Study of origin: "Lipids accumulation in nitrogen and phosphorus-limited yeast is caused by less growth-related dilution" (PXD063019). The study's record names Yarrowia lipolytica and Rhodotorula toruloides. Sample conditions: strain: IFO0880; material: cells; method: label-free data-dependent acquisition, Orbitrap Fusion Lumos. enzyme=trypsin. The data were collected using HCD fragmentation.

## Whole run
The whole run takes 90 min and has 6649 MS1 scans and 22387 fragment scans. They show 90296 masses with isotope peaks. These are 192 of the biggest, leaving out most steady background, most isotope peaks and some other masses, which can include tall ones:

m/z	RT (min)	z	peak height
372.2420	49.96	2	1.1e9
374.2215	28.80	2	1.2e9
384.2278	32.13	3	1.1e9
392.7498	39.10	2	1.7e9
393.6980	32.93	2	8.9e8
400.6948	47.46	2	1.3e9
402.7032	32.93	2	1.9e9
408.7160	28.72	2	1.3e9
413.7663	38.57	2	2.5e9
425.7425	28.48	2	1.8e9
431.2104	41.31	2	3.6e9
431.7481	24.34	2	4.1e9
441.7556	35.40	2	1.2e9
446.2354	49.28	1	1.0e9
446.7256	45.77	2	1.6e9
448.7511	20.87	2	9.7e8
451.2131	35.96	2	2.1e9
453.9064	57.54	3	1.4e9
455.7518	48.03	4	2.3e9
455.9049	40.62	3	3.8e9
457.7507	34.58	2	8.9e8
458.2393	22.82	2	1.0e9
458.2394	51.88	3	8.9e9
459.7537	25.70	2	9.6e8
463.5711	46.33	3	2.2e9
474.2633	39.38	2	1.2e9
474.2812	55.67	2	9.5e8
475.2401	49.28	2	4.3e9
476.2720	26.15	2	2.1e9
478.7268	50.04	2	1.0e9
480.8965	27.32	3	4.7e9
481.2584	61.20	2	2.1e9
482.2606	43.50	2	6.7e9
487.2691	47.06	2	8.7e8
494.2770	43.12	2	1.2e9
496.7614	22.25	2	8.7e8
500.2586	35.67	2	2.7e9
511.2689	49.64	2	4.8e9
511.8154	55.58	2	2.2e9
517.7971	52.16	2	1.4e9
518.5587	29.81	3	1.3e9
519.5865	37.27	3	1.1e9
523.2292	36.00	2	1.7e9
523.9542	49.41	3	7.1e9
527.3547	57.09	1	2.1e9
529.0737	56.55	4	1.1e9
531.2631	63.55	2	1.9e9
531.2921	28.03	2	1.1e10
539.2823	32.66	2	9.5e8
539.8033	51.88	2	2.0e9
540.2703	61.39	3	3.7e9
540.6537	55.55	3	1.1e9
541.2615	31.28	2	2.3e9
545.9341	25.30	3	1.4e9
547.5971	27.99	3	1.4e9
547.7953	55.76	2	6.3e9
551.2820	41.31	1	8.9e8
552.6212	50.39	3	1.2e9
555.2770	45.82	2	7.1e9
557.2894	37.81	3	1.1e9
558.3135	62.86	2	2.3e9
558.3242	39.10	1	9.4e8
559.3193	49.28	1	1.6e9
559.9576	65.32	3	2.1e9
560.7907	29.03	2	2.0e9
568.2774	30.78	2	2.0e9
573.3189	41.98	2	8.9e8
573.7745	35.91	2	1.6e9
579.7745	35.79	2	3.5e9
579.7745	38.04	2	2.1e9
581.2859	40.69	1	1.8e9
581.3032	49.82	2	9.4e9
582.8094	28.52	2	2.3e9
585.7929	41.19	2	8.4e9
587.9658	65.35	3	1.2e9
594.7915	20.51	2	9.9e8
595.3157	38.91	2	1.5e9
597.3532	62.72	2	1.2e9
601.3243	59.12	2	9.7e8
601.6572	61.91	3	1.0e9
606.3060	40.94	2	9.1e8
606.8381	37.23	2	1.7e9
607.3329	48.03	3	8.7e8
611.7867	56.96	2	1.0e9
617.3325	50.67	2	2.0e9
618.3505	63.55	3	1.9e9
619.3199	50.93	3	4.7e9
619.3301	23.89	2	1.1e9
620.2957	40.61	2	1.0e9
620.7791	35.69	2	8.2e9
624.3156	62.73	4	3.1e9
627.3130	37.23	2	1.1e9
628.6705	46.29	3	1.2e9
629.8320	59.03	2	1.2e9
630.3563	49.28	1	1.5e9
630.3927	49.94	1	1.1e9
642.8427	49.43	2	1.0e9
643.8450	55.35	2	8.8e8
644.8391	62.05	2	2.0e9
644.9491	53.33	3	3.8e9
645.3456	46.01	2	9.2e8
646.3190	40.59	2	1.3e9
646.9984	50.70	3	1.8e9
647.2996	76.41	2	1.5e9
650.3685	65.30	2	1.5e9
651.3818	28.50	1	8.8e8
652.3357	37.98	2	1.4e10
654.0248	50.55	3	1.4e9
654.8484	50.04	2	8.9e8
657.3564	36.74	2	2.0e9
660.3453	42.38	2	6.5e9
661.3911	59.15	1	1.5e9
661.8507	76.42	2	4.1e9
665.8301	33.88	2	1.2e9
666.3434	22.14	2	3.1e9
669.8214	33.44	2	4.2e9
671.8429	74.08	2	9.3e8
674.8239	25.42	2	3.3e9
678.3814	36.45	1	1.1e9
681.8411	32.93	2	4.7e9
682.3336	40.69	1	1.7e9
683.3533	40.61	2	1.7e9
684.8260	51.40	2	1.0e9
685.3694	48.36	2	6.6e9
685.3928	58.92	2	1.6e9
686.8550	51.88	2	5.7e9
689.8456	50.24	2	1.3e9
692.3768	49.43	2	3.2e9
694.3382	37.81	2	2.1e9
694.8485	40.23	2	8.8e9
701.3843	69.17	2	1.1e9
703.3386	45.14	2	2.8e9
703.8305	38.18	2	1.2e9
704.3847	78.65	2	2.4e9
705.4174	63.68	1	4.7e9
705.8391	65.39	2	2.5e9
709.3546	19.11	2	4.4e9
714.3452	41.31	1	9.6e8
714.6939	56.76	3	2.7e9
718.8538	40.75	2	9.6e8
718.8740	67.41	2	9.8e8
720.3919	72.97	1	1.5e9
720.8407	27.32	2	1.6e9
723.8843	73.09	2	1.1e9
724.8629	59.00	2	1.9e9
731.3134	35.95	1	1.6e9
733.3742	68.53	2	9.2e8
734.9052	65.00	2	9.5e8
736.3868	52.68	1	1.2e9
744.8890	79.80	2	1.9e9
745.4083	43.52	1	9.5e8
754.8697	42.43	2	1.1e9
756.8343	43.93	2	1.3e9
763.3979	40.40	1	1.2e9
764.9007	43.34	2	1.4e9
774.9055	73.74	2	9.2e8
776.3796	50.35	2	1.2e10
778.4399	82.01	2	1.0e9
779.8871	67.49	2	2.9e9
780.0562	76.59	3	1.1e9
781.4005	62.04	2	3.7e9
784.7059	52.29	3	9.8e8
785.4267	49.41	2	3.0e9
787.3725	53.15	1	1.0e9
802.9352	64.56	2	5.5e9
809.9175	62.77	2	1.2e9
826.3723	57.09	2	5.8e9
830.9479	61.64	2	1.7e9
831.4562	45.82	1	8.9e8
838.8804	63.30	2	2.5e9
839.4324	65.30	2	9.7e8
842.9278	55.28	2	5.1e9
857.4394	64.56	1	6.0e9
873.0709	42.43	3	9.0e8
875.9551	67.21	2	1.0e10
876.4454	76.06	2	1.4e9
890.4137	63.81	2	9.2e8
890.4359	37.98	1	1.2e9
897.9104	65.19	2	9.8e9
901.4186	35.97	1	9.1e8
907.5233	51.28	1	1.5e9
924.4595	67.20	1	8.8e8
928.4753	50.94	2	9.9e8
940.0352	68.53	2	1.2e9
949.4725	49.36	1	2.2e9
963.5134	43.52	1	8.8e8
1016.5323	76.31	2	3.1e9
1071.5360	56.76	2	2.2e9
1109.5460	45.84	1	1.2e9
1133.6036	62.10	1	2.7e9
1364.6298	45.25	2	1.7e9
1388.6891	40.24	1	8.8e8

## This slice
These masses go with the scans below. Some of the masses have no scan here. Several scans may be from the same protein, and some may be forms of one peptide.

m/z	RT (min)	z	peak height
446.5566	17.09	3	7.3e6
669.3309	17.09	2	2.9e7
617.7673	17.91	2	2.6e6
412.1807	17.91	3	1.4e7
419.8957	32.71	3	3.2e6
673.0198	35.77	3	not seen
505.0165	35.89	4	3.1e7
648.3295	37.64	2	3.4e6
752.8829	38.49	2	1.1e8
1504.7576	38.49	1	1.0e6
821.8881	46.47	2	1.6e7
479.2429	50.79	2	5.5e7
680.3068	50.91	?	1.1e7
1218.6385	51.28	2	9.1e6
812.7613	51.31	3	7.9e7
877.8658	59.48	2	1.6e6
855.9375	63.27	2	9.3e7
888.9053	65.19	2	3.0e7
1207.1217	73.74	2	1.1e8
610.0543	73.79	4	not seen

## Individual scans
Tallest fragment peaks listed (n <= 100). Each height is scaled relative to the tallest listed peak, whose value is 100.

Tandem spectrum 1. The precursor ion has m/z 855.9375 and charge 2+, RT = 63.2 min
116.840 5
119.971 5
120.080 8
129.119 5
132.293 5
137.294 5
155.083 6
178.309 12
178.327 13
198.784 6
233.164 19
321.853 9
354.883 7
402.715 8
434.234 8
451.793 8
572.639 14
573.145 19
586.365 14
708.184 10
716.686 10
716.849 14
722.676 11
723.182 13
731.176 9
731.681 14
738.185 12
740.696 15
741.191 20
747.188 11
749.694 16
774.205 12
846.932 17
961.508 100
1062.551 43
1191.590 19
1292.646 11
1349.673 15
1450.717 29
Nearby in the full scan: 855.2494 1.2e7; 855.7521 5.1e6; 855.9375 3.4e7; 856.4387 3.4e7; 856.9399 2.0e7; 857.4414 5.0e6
Putative peptide: IFTGTETPYDANIIR 0.99
Protein: 50S ribosomal protein L13 (FGENESH: predicted gene_17.177, A0A0K3CR35)
Fragment annotation: 120.080 Imm-F | 233.164 a2 | 586.365 y5 | 716.849 y13-H2O 2+ | 846.932 precursor-H2O 2+ | 961.508 y8 | 1062.551 y9 | 1191.590 y10 | 1292.646 y11 | 1349.673 y12 | 1450.717 y13

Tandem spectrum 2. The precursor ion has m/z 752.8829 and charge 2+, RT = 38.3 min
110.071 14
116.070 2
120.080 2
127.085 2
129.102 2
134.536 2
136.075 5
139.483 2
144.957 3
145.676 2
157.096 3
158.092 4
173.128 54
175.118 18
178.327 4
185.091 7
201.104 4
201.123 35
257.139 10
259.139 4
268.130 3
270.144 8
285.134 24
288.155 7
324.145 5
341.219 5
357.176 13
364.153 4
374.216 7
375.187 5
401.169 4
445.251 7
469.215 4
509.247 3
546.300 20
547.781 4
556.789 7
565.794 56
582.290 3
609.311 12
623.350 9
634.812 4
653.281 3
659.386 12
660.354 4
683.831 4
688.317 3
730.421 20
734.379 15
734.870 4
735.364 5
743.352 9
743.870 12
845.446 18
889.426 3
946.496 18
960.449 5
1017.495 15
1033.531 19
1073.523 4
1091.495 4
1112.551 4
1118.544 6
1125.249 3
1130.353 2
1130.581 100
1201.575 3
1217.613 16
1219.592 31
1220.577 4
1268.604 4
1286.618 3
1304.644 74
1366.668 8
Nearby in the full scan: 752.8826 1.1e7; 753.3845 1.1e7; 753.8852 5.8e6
Putative peptide: TVSSPSTDALTAAQR 0.99
Protein: Uncharacterized protein (FGENESH: predicted gene_9.258, A0A0K3CPD6)
Fragment annotation: 157.096 internal-SP-CO | 158.092 y1-NH3 | 173.128 a2 | 175.118 y1 | 185.091 internal-SP | 201.123 b2 | 270.144 b3-H2O | 288.155 b3 | 357.176 b4-H2O | 374.216 y3 | 375.187 b4 | 401.169 internal-PSTD | 445.251 y4 | 546.300 y5 | 556.789 y11-H2O 2+ | 565.794 y11 2+ | 609.311 y12 2+ | 659.386 y6 | 730.421 y7 | 743.870 precursor-H2O 2+ | 845.446 y8 | 946.496 y9 | 1033.531 y10 | 1130.581 y11 | 1217.613 y12 | 1304.644 y13

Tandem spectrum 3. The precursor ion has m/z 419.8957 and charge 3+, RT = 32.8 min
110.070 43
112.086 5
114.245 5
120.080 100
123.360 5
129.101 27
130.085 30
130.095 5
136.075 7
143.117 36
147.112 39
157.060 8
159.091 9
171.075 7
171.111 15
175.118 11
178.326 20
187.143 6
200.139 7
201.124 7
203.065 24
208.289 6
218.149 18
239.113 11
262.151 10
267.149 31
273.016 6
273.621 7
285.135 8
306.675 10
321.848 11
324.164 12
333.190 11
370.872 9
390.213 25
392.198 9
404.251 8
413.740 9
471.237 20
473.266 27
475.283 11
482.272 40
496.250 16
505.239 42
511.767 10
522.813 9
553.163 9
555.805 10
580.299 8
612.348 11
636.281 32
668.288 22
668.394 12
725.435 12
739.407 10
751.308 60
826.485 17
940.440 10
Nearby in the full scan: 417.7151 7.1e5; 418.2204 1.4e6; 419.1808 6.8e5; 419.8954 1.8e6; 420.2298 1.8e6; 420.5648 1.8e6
Putative peptide: FFHTLHASVAK 0.99
Protein: BY PROTMAP: gi|342320342|gb|EGU12283.1| EXS family protein/ERD1/XPR1/SYG1 family protein [Rhodotorula glutinis ATCC 204091] (FGENESH: predicted gene_18.33, A0A0K3CW07)
Fragment annotation: 110.070 Imm-H | 120.080 Imm-F | 129.101 y1-H2O | 130.085 y1-NH3 | 143.117 internal-VA-CO | 147.112 y1 | 171.111 internal-VA | 200.139 y2-H2O | 201.124 y2-NH3 | 218.149 y2 | 239.113 internal-HT | 267.149 a2 | 285.135 internal-FH | 306.675 y6 2+ | 321.848 y9 3+ | 370.872 y10 3+ | 392.198 b6 2+ | 404.251 y4 | 413.740 y8 2+ | 471.237 b8 2+ | 473.266 y9-H2O 2+ | 475.283 y5 | 482.272 y9 2+ | 511.767 b9-H2O 2+ | 555.805 y10 2+ | 612.348 y6 | 725.435 y7 | 826.485 y8

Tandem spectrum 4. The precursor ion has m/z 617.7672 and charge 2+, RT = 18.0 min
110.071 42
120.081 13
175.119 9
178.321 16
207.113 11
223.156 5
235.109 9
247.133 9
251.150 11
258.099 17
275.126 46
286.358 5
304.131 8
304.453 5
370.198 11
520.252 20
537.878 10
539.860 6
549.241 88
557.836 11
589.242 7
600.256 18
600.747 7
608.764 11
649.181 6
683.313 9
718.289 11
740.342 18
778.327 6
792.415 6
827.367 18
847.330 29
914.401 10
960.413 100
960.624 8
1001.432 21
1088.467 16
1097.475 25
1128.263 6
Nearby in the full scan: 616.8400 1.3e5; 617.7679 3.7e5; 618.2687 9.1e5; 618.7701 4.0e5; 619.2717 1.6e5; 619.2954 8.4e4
Putative peptide: HHLEEC(+125.05)GER 0.99
Protein: Ubiquinol-cytochrome creductase complex 17 kd protein (Rt10032_c02g0667, A0A511K8K3)
Fragment annotation: 110.071 Imm-H | 175.119 y1 | 223.156 internal-HL-CO | 247.133 a2 | 251.150 internal-HL | 275.126 b2 | 370.198 b3-H2O | 549.241 y8 2+ | 589.242 y4 | 608.764 precursor-H2O 2+ | 718.289 y5 | 847.330 y6 | 960.413 y7 | 1097.475 y8

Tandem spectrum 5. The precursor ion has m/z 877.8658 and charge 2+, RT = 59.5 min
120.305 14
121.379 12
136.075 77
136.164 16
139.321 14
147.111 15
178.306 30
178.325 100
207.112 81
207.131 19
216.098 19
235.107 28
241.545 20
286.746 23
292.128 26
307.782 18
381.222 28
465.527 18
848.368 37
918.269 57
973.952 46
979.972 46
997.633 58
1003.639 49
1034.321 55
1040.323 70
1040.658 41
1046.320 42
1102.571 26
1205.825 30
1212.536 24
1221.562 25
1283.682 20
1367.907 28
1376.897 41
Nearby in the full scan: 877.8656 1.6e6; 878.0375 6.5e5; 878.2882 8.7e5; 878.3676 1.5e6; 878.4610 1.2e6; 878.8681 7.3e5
Putative peptide: no peptide assigned

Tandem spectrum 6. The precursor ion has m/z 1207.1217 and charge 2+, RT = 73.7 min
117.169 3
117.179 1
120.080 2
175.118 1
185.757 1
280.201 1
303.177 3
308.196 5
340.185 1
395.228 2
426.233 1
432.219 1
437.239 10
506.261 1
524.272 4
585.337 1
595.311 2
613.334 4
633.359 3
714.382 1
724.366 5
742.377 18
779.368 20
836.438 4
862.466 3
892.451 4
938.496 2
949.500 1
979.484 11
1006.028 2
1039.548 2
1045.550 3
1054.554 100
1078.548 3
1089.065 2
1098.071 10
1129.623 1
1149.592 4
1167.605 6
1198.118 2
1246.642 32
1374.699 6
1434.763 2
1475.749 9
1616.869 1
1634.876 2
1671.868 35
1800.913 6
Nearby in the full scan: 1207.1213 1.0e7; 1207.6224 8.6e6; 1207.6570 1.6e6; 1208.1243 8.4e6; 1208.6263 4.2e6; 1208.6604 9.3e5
Putative peptide: FASPPIEPVTQPAVSLPSYEQR 0.99
Protein: Uncharacterized protein (FGENESH: predicted gene_9.258, A0A0K3CPD6)
Fragment annotation: 120.080 Imm-F | 175.118 y1 | 303.177 y2 | 308.196 internal-PPI | 340.185 internal-PIE | 395.228 internal-SPPI | 426.233 internal-PVTQ | 432.219 y3 | 437.239 internal-PPIE | 585.337 a6 | 613.334 b6 | 633.359 internal-PPIEPV | 714.382 a7 | 724.366 b7-H2O | 742.377 b7 | 779.368 y6 | 836.438 y15 2+ | 892.451 y7 | 938.496 b9 | 979.484 y8 | 1006.028 y18 2+ | 1039.548 b10 | 1045.550 y19-H2O 2+ | 1054.554 y19 2+ | 1078.548 y9 | 1089.065 y20-H2O 2+ | 1098.071 y20 2+ | 1149.592 y10 | 1167.605 b11 | 1198.118 precursor-H2O 2+ | 1246.642 y11 | 1374.699 y12 | 1434.763 b14 | 1475.749 y13 | 1616.869 b16-H2O | 1634.876 b16 | 1671.868 y15 | 1800.913 y16

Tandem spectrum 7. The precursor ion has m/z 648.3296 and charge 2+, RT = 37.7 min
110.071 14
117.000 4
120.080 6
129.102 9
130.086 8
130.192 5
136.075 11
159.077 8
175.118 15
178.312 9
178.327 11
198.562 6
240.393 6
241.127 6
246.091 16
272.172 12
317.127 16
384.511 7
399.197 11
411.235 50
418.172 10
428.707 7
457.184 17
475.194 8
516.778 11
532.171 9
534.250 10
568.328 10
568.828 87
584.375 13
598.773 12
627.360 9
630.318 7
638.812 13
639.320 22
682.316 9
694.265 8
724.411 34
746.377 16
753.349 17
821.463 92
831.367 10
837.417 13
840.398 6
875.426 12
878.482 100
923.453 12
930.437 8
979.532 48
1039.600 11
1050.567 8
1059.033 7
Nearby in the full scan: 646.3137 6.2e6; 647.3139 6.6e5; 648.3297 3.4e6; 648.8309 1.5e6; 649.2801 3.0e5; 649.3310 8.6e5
Putative peptide: GGMATGPPGAINPR 0.99
Protein: Uncharacterized protein (FGENESH: predicted gene_9.258, A0A0K3CPD6)
Fragment annotation: 159.077 internal-TG | 175.118 y1 | 246.091 b3 | 272.172 y2 | 317.127 b4 | 411.235 y8 2+ | 418.172 b5 | 457.184 b6-H2O | 475.194 b6 | 516.778 y11-H2O 2+ | 627.360 y6 | 639.320 precursor-H2O 2+ | 724.411 y7 | 821.463 y8 | 878.482 y9 | 979.532 y10 | 1050.567 y11

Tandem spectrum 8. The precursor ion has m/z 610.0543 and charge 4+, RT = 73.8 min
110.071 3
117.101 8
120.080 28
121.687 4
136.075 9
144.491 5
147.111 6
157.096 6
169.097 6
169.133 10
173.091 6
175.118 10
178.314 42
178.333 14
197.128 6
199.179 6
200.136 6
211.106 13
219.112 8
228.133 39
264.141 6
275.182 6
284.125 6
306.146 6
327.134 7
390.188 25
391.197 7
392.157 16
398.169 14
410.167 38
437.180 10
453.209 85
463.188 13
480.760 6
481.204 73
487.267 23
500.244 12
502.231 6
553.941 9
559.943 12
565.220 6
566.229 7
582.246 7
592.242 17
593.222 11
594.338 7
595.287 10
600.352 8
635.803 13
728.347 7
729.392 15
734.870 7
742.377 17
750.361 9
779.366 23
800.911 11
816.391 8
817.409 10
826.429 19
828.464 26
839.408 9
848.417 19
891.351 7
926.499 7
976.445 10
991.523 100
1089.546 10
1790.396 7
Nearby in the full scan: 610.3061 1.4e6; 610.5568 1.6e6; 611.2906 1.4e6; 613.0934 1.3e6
Putative peptide: no peptide assigned

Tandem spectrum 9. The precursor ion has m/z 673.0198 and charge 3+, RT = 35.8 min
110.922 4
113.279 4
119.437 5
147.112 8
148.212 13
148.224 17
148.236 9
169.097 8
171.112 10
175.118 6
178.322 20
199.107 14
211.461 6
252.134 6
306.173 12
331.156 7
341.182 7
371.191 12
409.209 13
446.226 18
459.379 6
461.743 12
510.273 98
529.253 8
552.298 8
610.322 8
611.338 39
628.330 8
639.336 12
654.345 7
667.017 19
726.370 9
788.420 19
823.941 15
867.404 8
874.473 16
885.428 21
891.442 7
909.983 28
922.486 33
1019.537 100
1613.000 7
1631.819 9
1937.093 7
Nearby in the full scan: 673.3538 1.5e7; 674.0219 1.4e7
Putative peptide: TPATASVEQLPPVDHGNRK 0.99
Protein: Uncharacterized protein (FGENESH: predicted gene_9.258, A0A0K3CPD6)
Fragment annotation: 147.112 y1 | 169.097 internal-PA | 171.112 a2 | 199.107 b2 | 252.134 b3-H2O | 306.173 y5 2+ | 341.182 internal-PATA | 371.191 b4 | 409.209 internal-PPVD | 461.743 y8 2+ | 510.273 y9 2+ | 529.253 b6 | 610.322 b7-H2O | 611.338 y5 | 628.330 b7 | 639.336 y18 3+ | 667.017 precursor-H2O 3+ | 726.370 y6 | 788.420 y14 2+ | 823.941 y15 2+ | 867.404 b9-H2O | 874.473 y16 2+ | 885.428 b9 | 909.983 y17 2+ | 922.486 y8 | 1019.537 y9

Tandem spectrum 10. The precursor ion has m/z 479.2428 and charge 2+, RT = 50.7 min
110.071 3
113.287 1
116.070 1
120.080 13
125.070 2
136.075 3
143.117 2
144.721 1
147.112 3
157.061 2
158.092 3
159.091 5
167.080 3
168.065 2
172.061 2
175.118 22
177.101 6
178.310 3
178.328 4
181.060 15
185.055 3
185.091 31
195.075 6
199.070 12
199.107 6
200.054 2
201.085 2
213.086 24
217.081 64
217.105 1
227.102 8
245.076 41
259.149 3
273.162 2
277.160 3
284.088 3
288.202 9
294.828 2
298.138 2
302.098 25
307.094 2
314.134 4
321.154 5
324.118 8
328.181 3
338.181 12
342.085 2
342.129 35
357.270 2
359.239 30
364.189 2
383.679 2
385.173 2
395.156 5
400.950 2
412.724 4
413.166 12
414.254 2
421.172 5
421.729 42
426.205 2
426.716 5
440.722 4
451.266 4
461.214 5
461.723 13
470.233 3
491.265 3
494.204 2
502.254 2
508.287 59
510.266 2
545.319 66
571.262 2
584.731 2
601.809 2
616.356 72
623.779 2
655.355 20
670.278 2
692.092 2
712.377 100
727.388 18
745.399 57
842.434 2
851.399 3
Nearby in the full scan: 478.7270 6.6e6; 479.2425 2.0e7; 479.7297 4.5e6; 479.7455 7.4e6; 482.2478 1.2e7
Putative peptide: DPEAWALR 0.99
Protein: Uncharacterized protein (FGENESH: predicted gene_9.258, A0A0K3CPD6)
Fragment annotation: 158.092 y1-NH3 | 159.091 Imm-W | 175.118 y1 | 185.091 a2 | 195.075 b2-H2O | 199.107 internal-PE-CO | 201.085 internal-EA | 213.086 b2 | 227.102 internal-PE | 273.162 y4 2+ | 288.202 y2 | 298.138 internal-PEA | 314.134 a3 | 324.118 b3-H2O | 342.129 b3 | 359.239 y3 | 385.173 a4 | 395.156 b4-H2O | 412.724 y7-H2O 2+ | 413.166 b4 | 421.729 y7 2+ | 470.233 precursor-H2O 2+ | 545.319 y4 | 616.356 y5 | 670.278 b6 | 727.388 y6-H2O | 745.399 y6

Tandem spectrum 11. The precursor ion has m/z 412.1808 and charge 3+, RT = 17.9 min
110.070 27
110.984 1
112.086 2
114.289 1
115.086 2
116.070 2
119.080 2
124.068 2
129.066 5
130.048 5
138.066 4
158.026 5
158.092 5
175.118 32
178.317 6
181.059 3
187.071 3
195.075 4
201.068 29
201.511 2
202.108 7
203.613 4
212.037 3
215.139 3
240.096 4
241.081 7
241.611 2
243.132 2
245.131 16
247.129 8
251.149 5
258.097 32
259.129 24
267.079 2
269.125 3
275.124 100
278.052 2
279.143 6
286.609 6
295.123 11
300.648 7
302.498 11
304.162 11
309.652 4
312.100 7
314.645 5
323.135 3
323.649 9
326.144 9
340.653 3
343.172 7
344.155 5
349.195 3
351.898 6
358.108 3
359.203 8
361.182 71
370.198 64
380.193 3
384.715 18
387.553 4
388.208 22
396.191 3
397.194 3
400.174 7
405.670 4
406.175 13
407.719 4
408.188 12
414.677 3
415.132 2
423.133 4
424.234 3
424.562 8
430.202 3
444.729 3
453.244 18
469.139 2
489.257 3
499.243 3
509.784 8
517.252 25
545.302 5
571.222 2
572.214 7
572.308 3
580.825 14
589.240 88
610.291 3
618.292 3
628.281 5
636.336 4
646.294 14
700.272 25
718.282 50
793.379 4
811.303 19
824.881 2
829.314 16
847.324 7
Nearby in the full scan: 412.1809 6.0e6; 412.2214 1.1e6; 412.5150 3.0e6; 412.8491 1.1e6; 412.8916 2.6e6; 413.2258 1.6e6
Same neutral mass as scan 4, in a different charge state and at about the same time. The peaks in common include that scan's b2, y1, y4, y5 and y6.
Putative peptide: HHLEEC(+125.05)GER 0.99
Protein: Ubiquinol-cytochrome creductase complex 17 kd protein (Rt10032_c02g0667, A0A511K8K3)
Fragment annotation: 110.070 Imm-H | 112.086 Imm-R-NH3 | 138.066 b2 2+ | 158.092 y1-NH3 | 175.118 y1 | 187.071 internal-GE | 215.139 internal-LE-CO | 243.132 internal-LE | 247.129 a2 | 251.149 internal-HL | 259.129 b4 2+ | 275.124 b2 | 286.609 y4-NH3 2+ | 295.123 y4 2+ | 304.162 y2 | 314.645 b5-H2O 2+ | 323.649 b5 2+ | 343.172 y3-H2O | 344.155 y3-NH3 | 358.108 internal-EC(+125.05) | 361.182 y3 | 370.198 b3-H2O | 380.193 internal-HLE | 388.208 b3 | 406.175 precursor-H2O 3+ | 489.257 a4 | 499.243 b4-H2O | 517.252 b4 | 572.214 y4-NH3 | 589.240 y4 | 628.281 b5-H2O | 646.294 b5 | 700.272 y5-H2O | 718.282 y5 | 829.314 y6-H2O | 847.324 y6

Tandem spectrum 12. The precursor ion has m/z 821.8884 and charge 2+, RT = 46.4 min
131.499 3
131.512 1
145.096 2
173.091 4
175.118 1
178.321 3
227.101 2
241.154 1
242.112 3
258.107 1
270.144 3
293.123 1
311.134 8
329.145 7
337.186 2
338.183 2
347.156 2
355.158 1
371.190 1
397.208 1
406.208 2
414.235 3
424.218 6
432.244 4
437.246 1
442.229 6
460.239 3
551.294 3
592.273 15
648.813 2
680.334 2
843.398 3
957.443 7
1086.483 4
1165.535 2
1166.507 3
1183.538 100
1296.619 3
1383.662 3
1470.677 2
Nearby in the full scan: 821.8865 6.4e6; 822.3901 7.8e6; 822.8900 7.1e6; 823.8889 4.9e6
Putative peptide: ATSSLPENYENVYR 0.99
Protein: Glutathione-S-transferase (AAT19DRAFT_16750, A0A2T0A4G8)
Fragment annotation: 145.096 a2 | 173.091 b2 | 175.118 y1 | 227.101 internal-PE | 242.112 b3-H2O | 329.145 b4-H2O | 338.183 y2 | 347.156 b4 | 432.244 a5 | 437.246 y3 | 442.229 b5-H2O | 460.239 b5 | 551.294 y4 | 592.273 y9 2+ | 648.813 y10 2+ | 680.334 y5 | 843.398 y6 | 957.443 y7 | 1086.483 y8 | 1165.535 y9-H2O | 1166.507 y9-NH3 | 1183.538 y9 | 1296.619 y10 | 1383.662 y11 | 1470.677 y12

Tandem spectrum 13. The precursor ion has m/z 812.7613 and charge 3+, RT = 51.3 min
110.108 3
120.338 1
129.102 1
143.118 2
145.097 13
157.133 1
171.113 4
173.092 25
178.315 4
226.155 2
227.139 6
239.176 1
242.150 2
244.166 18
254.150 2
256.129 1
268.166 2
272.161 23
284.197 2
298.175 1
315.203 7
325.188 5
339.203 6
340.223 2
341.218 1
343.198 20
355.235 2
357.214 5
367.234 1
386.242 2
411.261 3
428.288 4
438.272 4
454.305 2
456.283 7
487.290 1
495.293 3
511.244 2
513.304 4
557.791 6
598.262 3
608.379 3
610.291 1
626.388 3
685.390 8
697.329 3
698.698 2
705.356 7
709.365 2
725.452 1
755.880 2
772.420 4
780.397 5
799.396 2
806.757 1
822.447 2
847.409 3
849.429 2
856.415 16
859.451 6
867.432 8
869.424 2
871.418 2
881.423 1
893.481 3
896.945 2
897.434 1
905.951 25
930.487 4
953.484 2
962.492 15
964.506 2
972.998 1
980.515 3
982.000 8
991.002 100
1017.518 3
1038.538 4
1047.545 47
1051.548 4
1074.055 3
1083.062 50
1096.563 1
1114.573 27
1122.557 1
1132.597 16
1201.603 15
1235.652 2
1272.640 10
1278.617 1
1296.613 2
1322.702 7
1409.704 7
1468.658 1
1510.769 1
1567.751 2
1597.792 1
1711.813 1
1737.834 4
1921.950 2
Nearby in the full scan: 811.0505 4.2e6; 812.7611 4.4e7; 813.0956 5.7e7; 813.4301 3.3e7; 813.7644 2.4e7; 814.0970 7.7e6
Putative peptide: TAVALGLVNSTHASPSASSPTTAAPK 0.99
Protein: Uncharacterized protein (FGENESH: predicted gene_9.258, A0A0K3CPD6)
Fragment annotation: 129.102 y1-H2O | 143.118 internal-AV-CO | 145.097 a2 | 171.113 internal-AV | 173.092 b2 | 226.155 y2-H2O | 227.139 y2-NH3 | 242.150 internal-AVA | 244.166 y2 | 254.150 b3-H2O | 256.129 internal-ASP | 272.161 b3 | 284.197 internal-VAL | 298.175 y3-NH3 | 315.203 y3 | 325.188 b4-H2O | 341.218 internal-VALG | 343.198 b4 | 355.235 internal-AVAL | 386.242 y4 | 428.288 a5 | 438.272 b5-H2O | 456.283 b5 | 487.290 y5 | 495.293 b6-H2O | 513.304 b6 | 557.791 y12 2+ | 608.379 b7-H2O | 626.388 b7 | 685.390 y7 | 705.356 y15 2+ | 725.452 b8 | 755.880 y16 2+ | 772.420 y8 | 799.396 y17 2+ | 806.757 precursor-H2O 3+ | 847.409 y18-H2O 2+ | 856.415 y18 2+ | 859.451 y9 | 896.945 y19-H2O 2+ | 897.434 y19-NH3 2+ | 905.951 y19 2+ | 930.487 y10 | 953.484 y20-H2O 2+ | 962.492 y20 2+ | 982.000 y21-H2O 2+ | 991.002 y21 2+ | 1017.518 y11 | 1038.538 y22-H2O 2+ | 1047.545 y22 2+ | 1074.055 y23-H2O 2+ | 1083.062 y23 2+ | 1096.563 y12-H2O | 1114.573 y12 | 1132.597 y24 2+ | 1201.603 y13 | 1272.640 y14 | 1322.702 b14 | 1409.704 y15 | 1597.792 y17 | 1711.813 y18

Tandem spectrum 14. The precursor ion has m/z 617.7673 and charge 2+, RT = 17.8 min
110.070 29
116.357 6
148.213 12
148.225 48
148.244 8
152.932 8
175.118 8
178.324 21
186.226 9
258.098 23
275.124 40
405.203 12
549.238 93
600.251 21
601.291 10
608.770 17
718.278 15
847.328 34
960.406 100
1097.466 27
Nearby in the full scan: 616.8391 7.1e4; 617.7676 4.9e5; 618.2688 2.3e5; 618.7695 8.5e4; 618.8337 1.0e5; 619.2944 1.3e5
The same precursor as scan 4 and at about the same time. Recurring here: scan 4's b2, y1, y5, y6, y7, y8 and y8 2+.
Putative peptide: HHLEEC(+125.05)GER 0.99
Protein: Ubiquinol-cytochrome creductase complex 17 kd protein (Rt10032_c02g0667, A0A511K8K3)
Fragment annotation: 110.070 Imm-H | 175.118 y1 | 275.124 b2 | 549.238 y8 2+ | 718.278 y5 | 847.328 y6 | 960.406 y7 | 1097.466 y8

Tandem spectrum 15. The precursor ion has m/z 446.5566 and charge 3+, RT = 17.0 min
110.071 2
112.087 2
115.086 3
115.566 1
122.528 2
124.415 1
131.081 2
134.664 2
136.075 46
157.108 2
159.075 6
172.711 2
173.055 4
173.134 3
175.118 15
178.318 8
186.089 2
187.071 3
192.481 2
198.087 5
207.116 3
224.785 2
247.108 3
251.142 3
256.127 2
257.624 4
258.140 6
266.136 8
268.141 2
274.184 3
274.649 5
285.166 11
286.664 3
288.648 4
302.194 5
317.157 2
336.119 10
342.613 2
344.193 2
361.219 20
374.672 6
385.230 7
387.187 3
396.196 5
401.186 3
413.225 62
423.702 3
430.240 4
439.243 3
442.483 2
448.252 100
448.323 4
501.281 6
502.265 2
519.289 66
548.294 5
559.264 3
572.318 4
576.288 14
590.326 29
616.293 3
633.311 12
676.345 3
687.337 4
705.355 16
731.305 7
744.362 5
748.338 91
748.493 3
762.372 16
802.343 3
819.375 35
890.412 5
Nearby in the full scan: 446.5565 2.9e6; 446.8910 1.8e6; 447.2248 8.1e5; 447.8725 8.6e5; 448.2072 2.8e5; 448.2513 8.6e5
Putative peptide: RQQYGDAASSVR 0.99
Protein: Uncharacterized protein (FGENESH: predicted gene_9.258, A0A0K3CPD6)
Fragment annotation: 112.087 Imm-R-NH3 | 131.081 internal-AS-CO | 136.075 Imm-Y | 157.108 y1-H2O | 159.075 internal-AS | 173.055 internal-GD | 175.118 y1 | 187.071 internal-DA | 207.116 b3 2+ | 251.142 y5-H2O 2+ | 268.141 b2-NH3 | 274.184 y2 | 285.166 b2 | 286.664 y6-H2O 2+ | 288.648 b4 2+ | 317.157 b5 2+ | 336.119 internal-YGD | 344.193 y3-NH3 | 361.219 y3 | 374.672 b6 2+ | 385.230 a3 | 396.196 b3-NH3 | 401.186 b7-H2O 2+ | 413.225 b3 | 430.240 y4-H2O | 448.252 y4 | 501.281 y5-H2O | 502.265 y5-NH3 | 519.289 y5 | 548.294 a4 | 559.264 b4-NH3 | 572.318 y6-H2O | 576.288 b4 | 590.326 y6 | 633.311 b5 | 687.337 y7-H2O | 705.355 y7 | 731.305 b6-NH3 | 744.362 y8-H2O | 748.338 b6 | 762.372 y8 | 802.343 b7-NH3 | 819.375 b7 | 890.412 b8

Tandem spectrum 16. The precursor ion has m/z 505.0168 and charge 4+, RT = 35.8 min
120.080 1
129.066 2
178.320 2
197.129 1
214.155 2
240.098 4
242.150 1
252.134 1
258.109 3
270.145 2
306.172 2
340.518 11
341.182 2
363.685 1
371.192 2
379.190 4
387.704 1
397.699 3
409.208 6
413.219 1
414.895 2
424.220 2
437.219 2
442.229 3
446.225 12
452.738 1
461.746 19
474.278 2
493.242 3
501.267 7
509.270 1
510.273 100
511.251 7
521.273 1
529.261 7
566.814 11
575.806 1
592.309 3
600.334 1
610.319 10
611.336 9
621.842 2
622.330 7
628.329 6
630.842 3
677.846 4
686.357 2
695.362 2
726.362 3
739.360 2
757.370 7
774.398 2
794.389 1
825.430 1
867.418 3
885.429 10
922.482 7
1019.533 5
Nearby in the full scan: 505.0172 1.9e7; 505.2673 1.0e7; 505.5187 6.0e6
Same neutral mass as scan 9, in a different charge state and at about the same time. Recurring here: that scan's b9, y5, y5 2+, y6, y8, y8 2+, y9 and y9 2+.
Putative peptide: TPATASVEQLPPVDHGNRK 0.98
Protein: Uncharacterized protein (FGENESH: predicted gene_9.258, A0A0K3CPD6)
Fragment annotation: 197.129 internal-PV | 240.098 internal-EQ-H2O | 242.150 a3 | 252.134 b3-H2O | 258.109 internal-EQ | 270.145 b3 | 306.172 y5 2+ | 340.518 y9 3+ | 341.182 internal-PATA | 363.685 y6 2+ | 371.192 b4 | 409.208 internal-PPVD | 413.219 y7 2+ | 424.220 b5-H2O | 442.229 b5 | 452.738 y8-H2O 2+ | 461.746 y8 2+ | 474.278 y4 | 501.267 y9-H2O 2+ | 510.273 y9 2+ | 511.251 b6-H2O | 529.261 b6 | 566.814 y10 2+ | 600.334 a7 | 610.319 b7-H2O | 611.336 y5 | 621.842 y11-H2O 2+ | 622.330 y11-NH3 2+ | 628.329 b7 | 630.842 y11 2+ | 686.357 y12-H2O 2+ | 695.362 y12 2+ | 726.362 y6 | 739.360 b8-H2O | 757.370 b8 | 825.430 y7 | 867.418 b9-H2O | 885.429 b9 | 922.482 y8 | 1019.533 y9

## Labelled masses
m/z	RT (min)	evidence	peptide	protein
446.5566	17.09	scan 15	RQQYGDAASSVR	Uncharacterized protein (A0A0K3CPD6)
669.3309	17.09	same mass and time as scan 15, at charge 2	RQQYGDAASSVR	Uncharacterized protein (A0A0K3CPD6)
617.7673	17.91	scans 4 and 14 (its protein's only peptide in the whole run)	HHLEEC(+125.05)GER	Ubiquinol-cytochrome creductase complex 17 kd protein (A0A511K8K3) (rests on one peptide)
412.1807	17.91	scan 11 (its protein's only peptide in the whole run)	HHLEEC(+125.05)GER	Ubiquinol-cytochrome creductase complex 17 kd protein (A0A511K8K3) (rests on one peptide)
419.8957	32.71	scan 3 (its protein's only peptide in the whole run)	FFHTLHASVAK	BY PROTMAP: gi|342320342|gb|EGU12283.1| EXS family protein/ERD1/XPR1/SYG1 family protein [Rhodotorula glutinis ATCC 204091] (A0A0K3CW07) (rests on one peptide)
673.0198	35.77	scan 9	TPATASVEQLPPVDHGNRK	Uncharacterized protein (A0A0K3CPD6)
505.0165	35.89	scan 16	TPATASVEQLPPVDHGNRK	Uncharacterized protein (A0A0K3CPD6)
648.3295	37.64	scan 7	GGMATGPPGAINPR	Uncharacterized protein (A0A0K3CPD6)
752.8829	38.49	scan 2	TVSSPSTDALTAAQR	Uncharacterized protein (A0A0K3CPD6)
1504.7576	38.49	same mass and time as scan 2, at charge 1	TVSSPSTDALTAAQR	Uncharacterized protein (A0A0K3CPD6)
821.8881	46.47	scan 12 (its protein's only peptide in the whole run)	ATSSLPENYENVYR	Glutathione-S-transferase (A0A2T0A4G8) (rests on one peptide)
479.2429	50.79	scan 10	DPEAWALR	Uncharacterized protein (A0A0K3CPD6)
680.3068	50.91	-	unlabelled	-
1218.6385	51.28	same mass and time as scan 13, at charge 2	TAVALGLVNSTHASPSASSPTTAAPK	Uncharacterized protein (A0A0K3CPD6)
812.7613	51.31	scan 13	TAVALGLVNSTHASPSASSPTTAAPK	Uncharacterized protein (A0A0K3CPD6)
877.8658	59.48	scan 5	unlabelled	-
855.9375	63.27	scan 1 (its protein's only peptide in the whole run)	IFTGTETPYDANIIR	50S ribosomal protein L13 (A0A0K3CR35) (rests on one peptide)
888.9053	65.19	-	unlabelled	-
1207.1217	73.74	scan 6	FASPPIEPVTQPAVSLPSYEQR	Uncharacterized protein (A0A0K3CPD6)
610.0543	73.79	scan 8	unlabelled	-

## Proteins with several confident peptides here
- Scans 2, 6, 7, 9, 10, 13, 15 and 16: 7 peptides of Uncharacterized protein (FGENESH: predicted gene_9.258, A0A0K3CPD6). These scans cover residues 114-132, 224-231, 314-339, 483-496, 620-641, 750-764 and 778-789 of its 931 residues.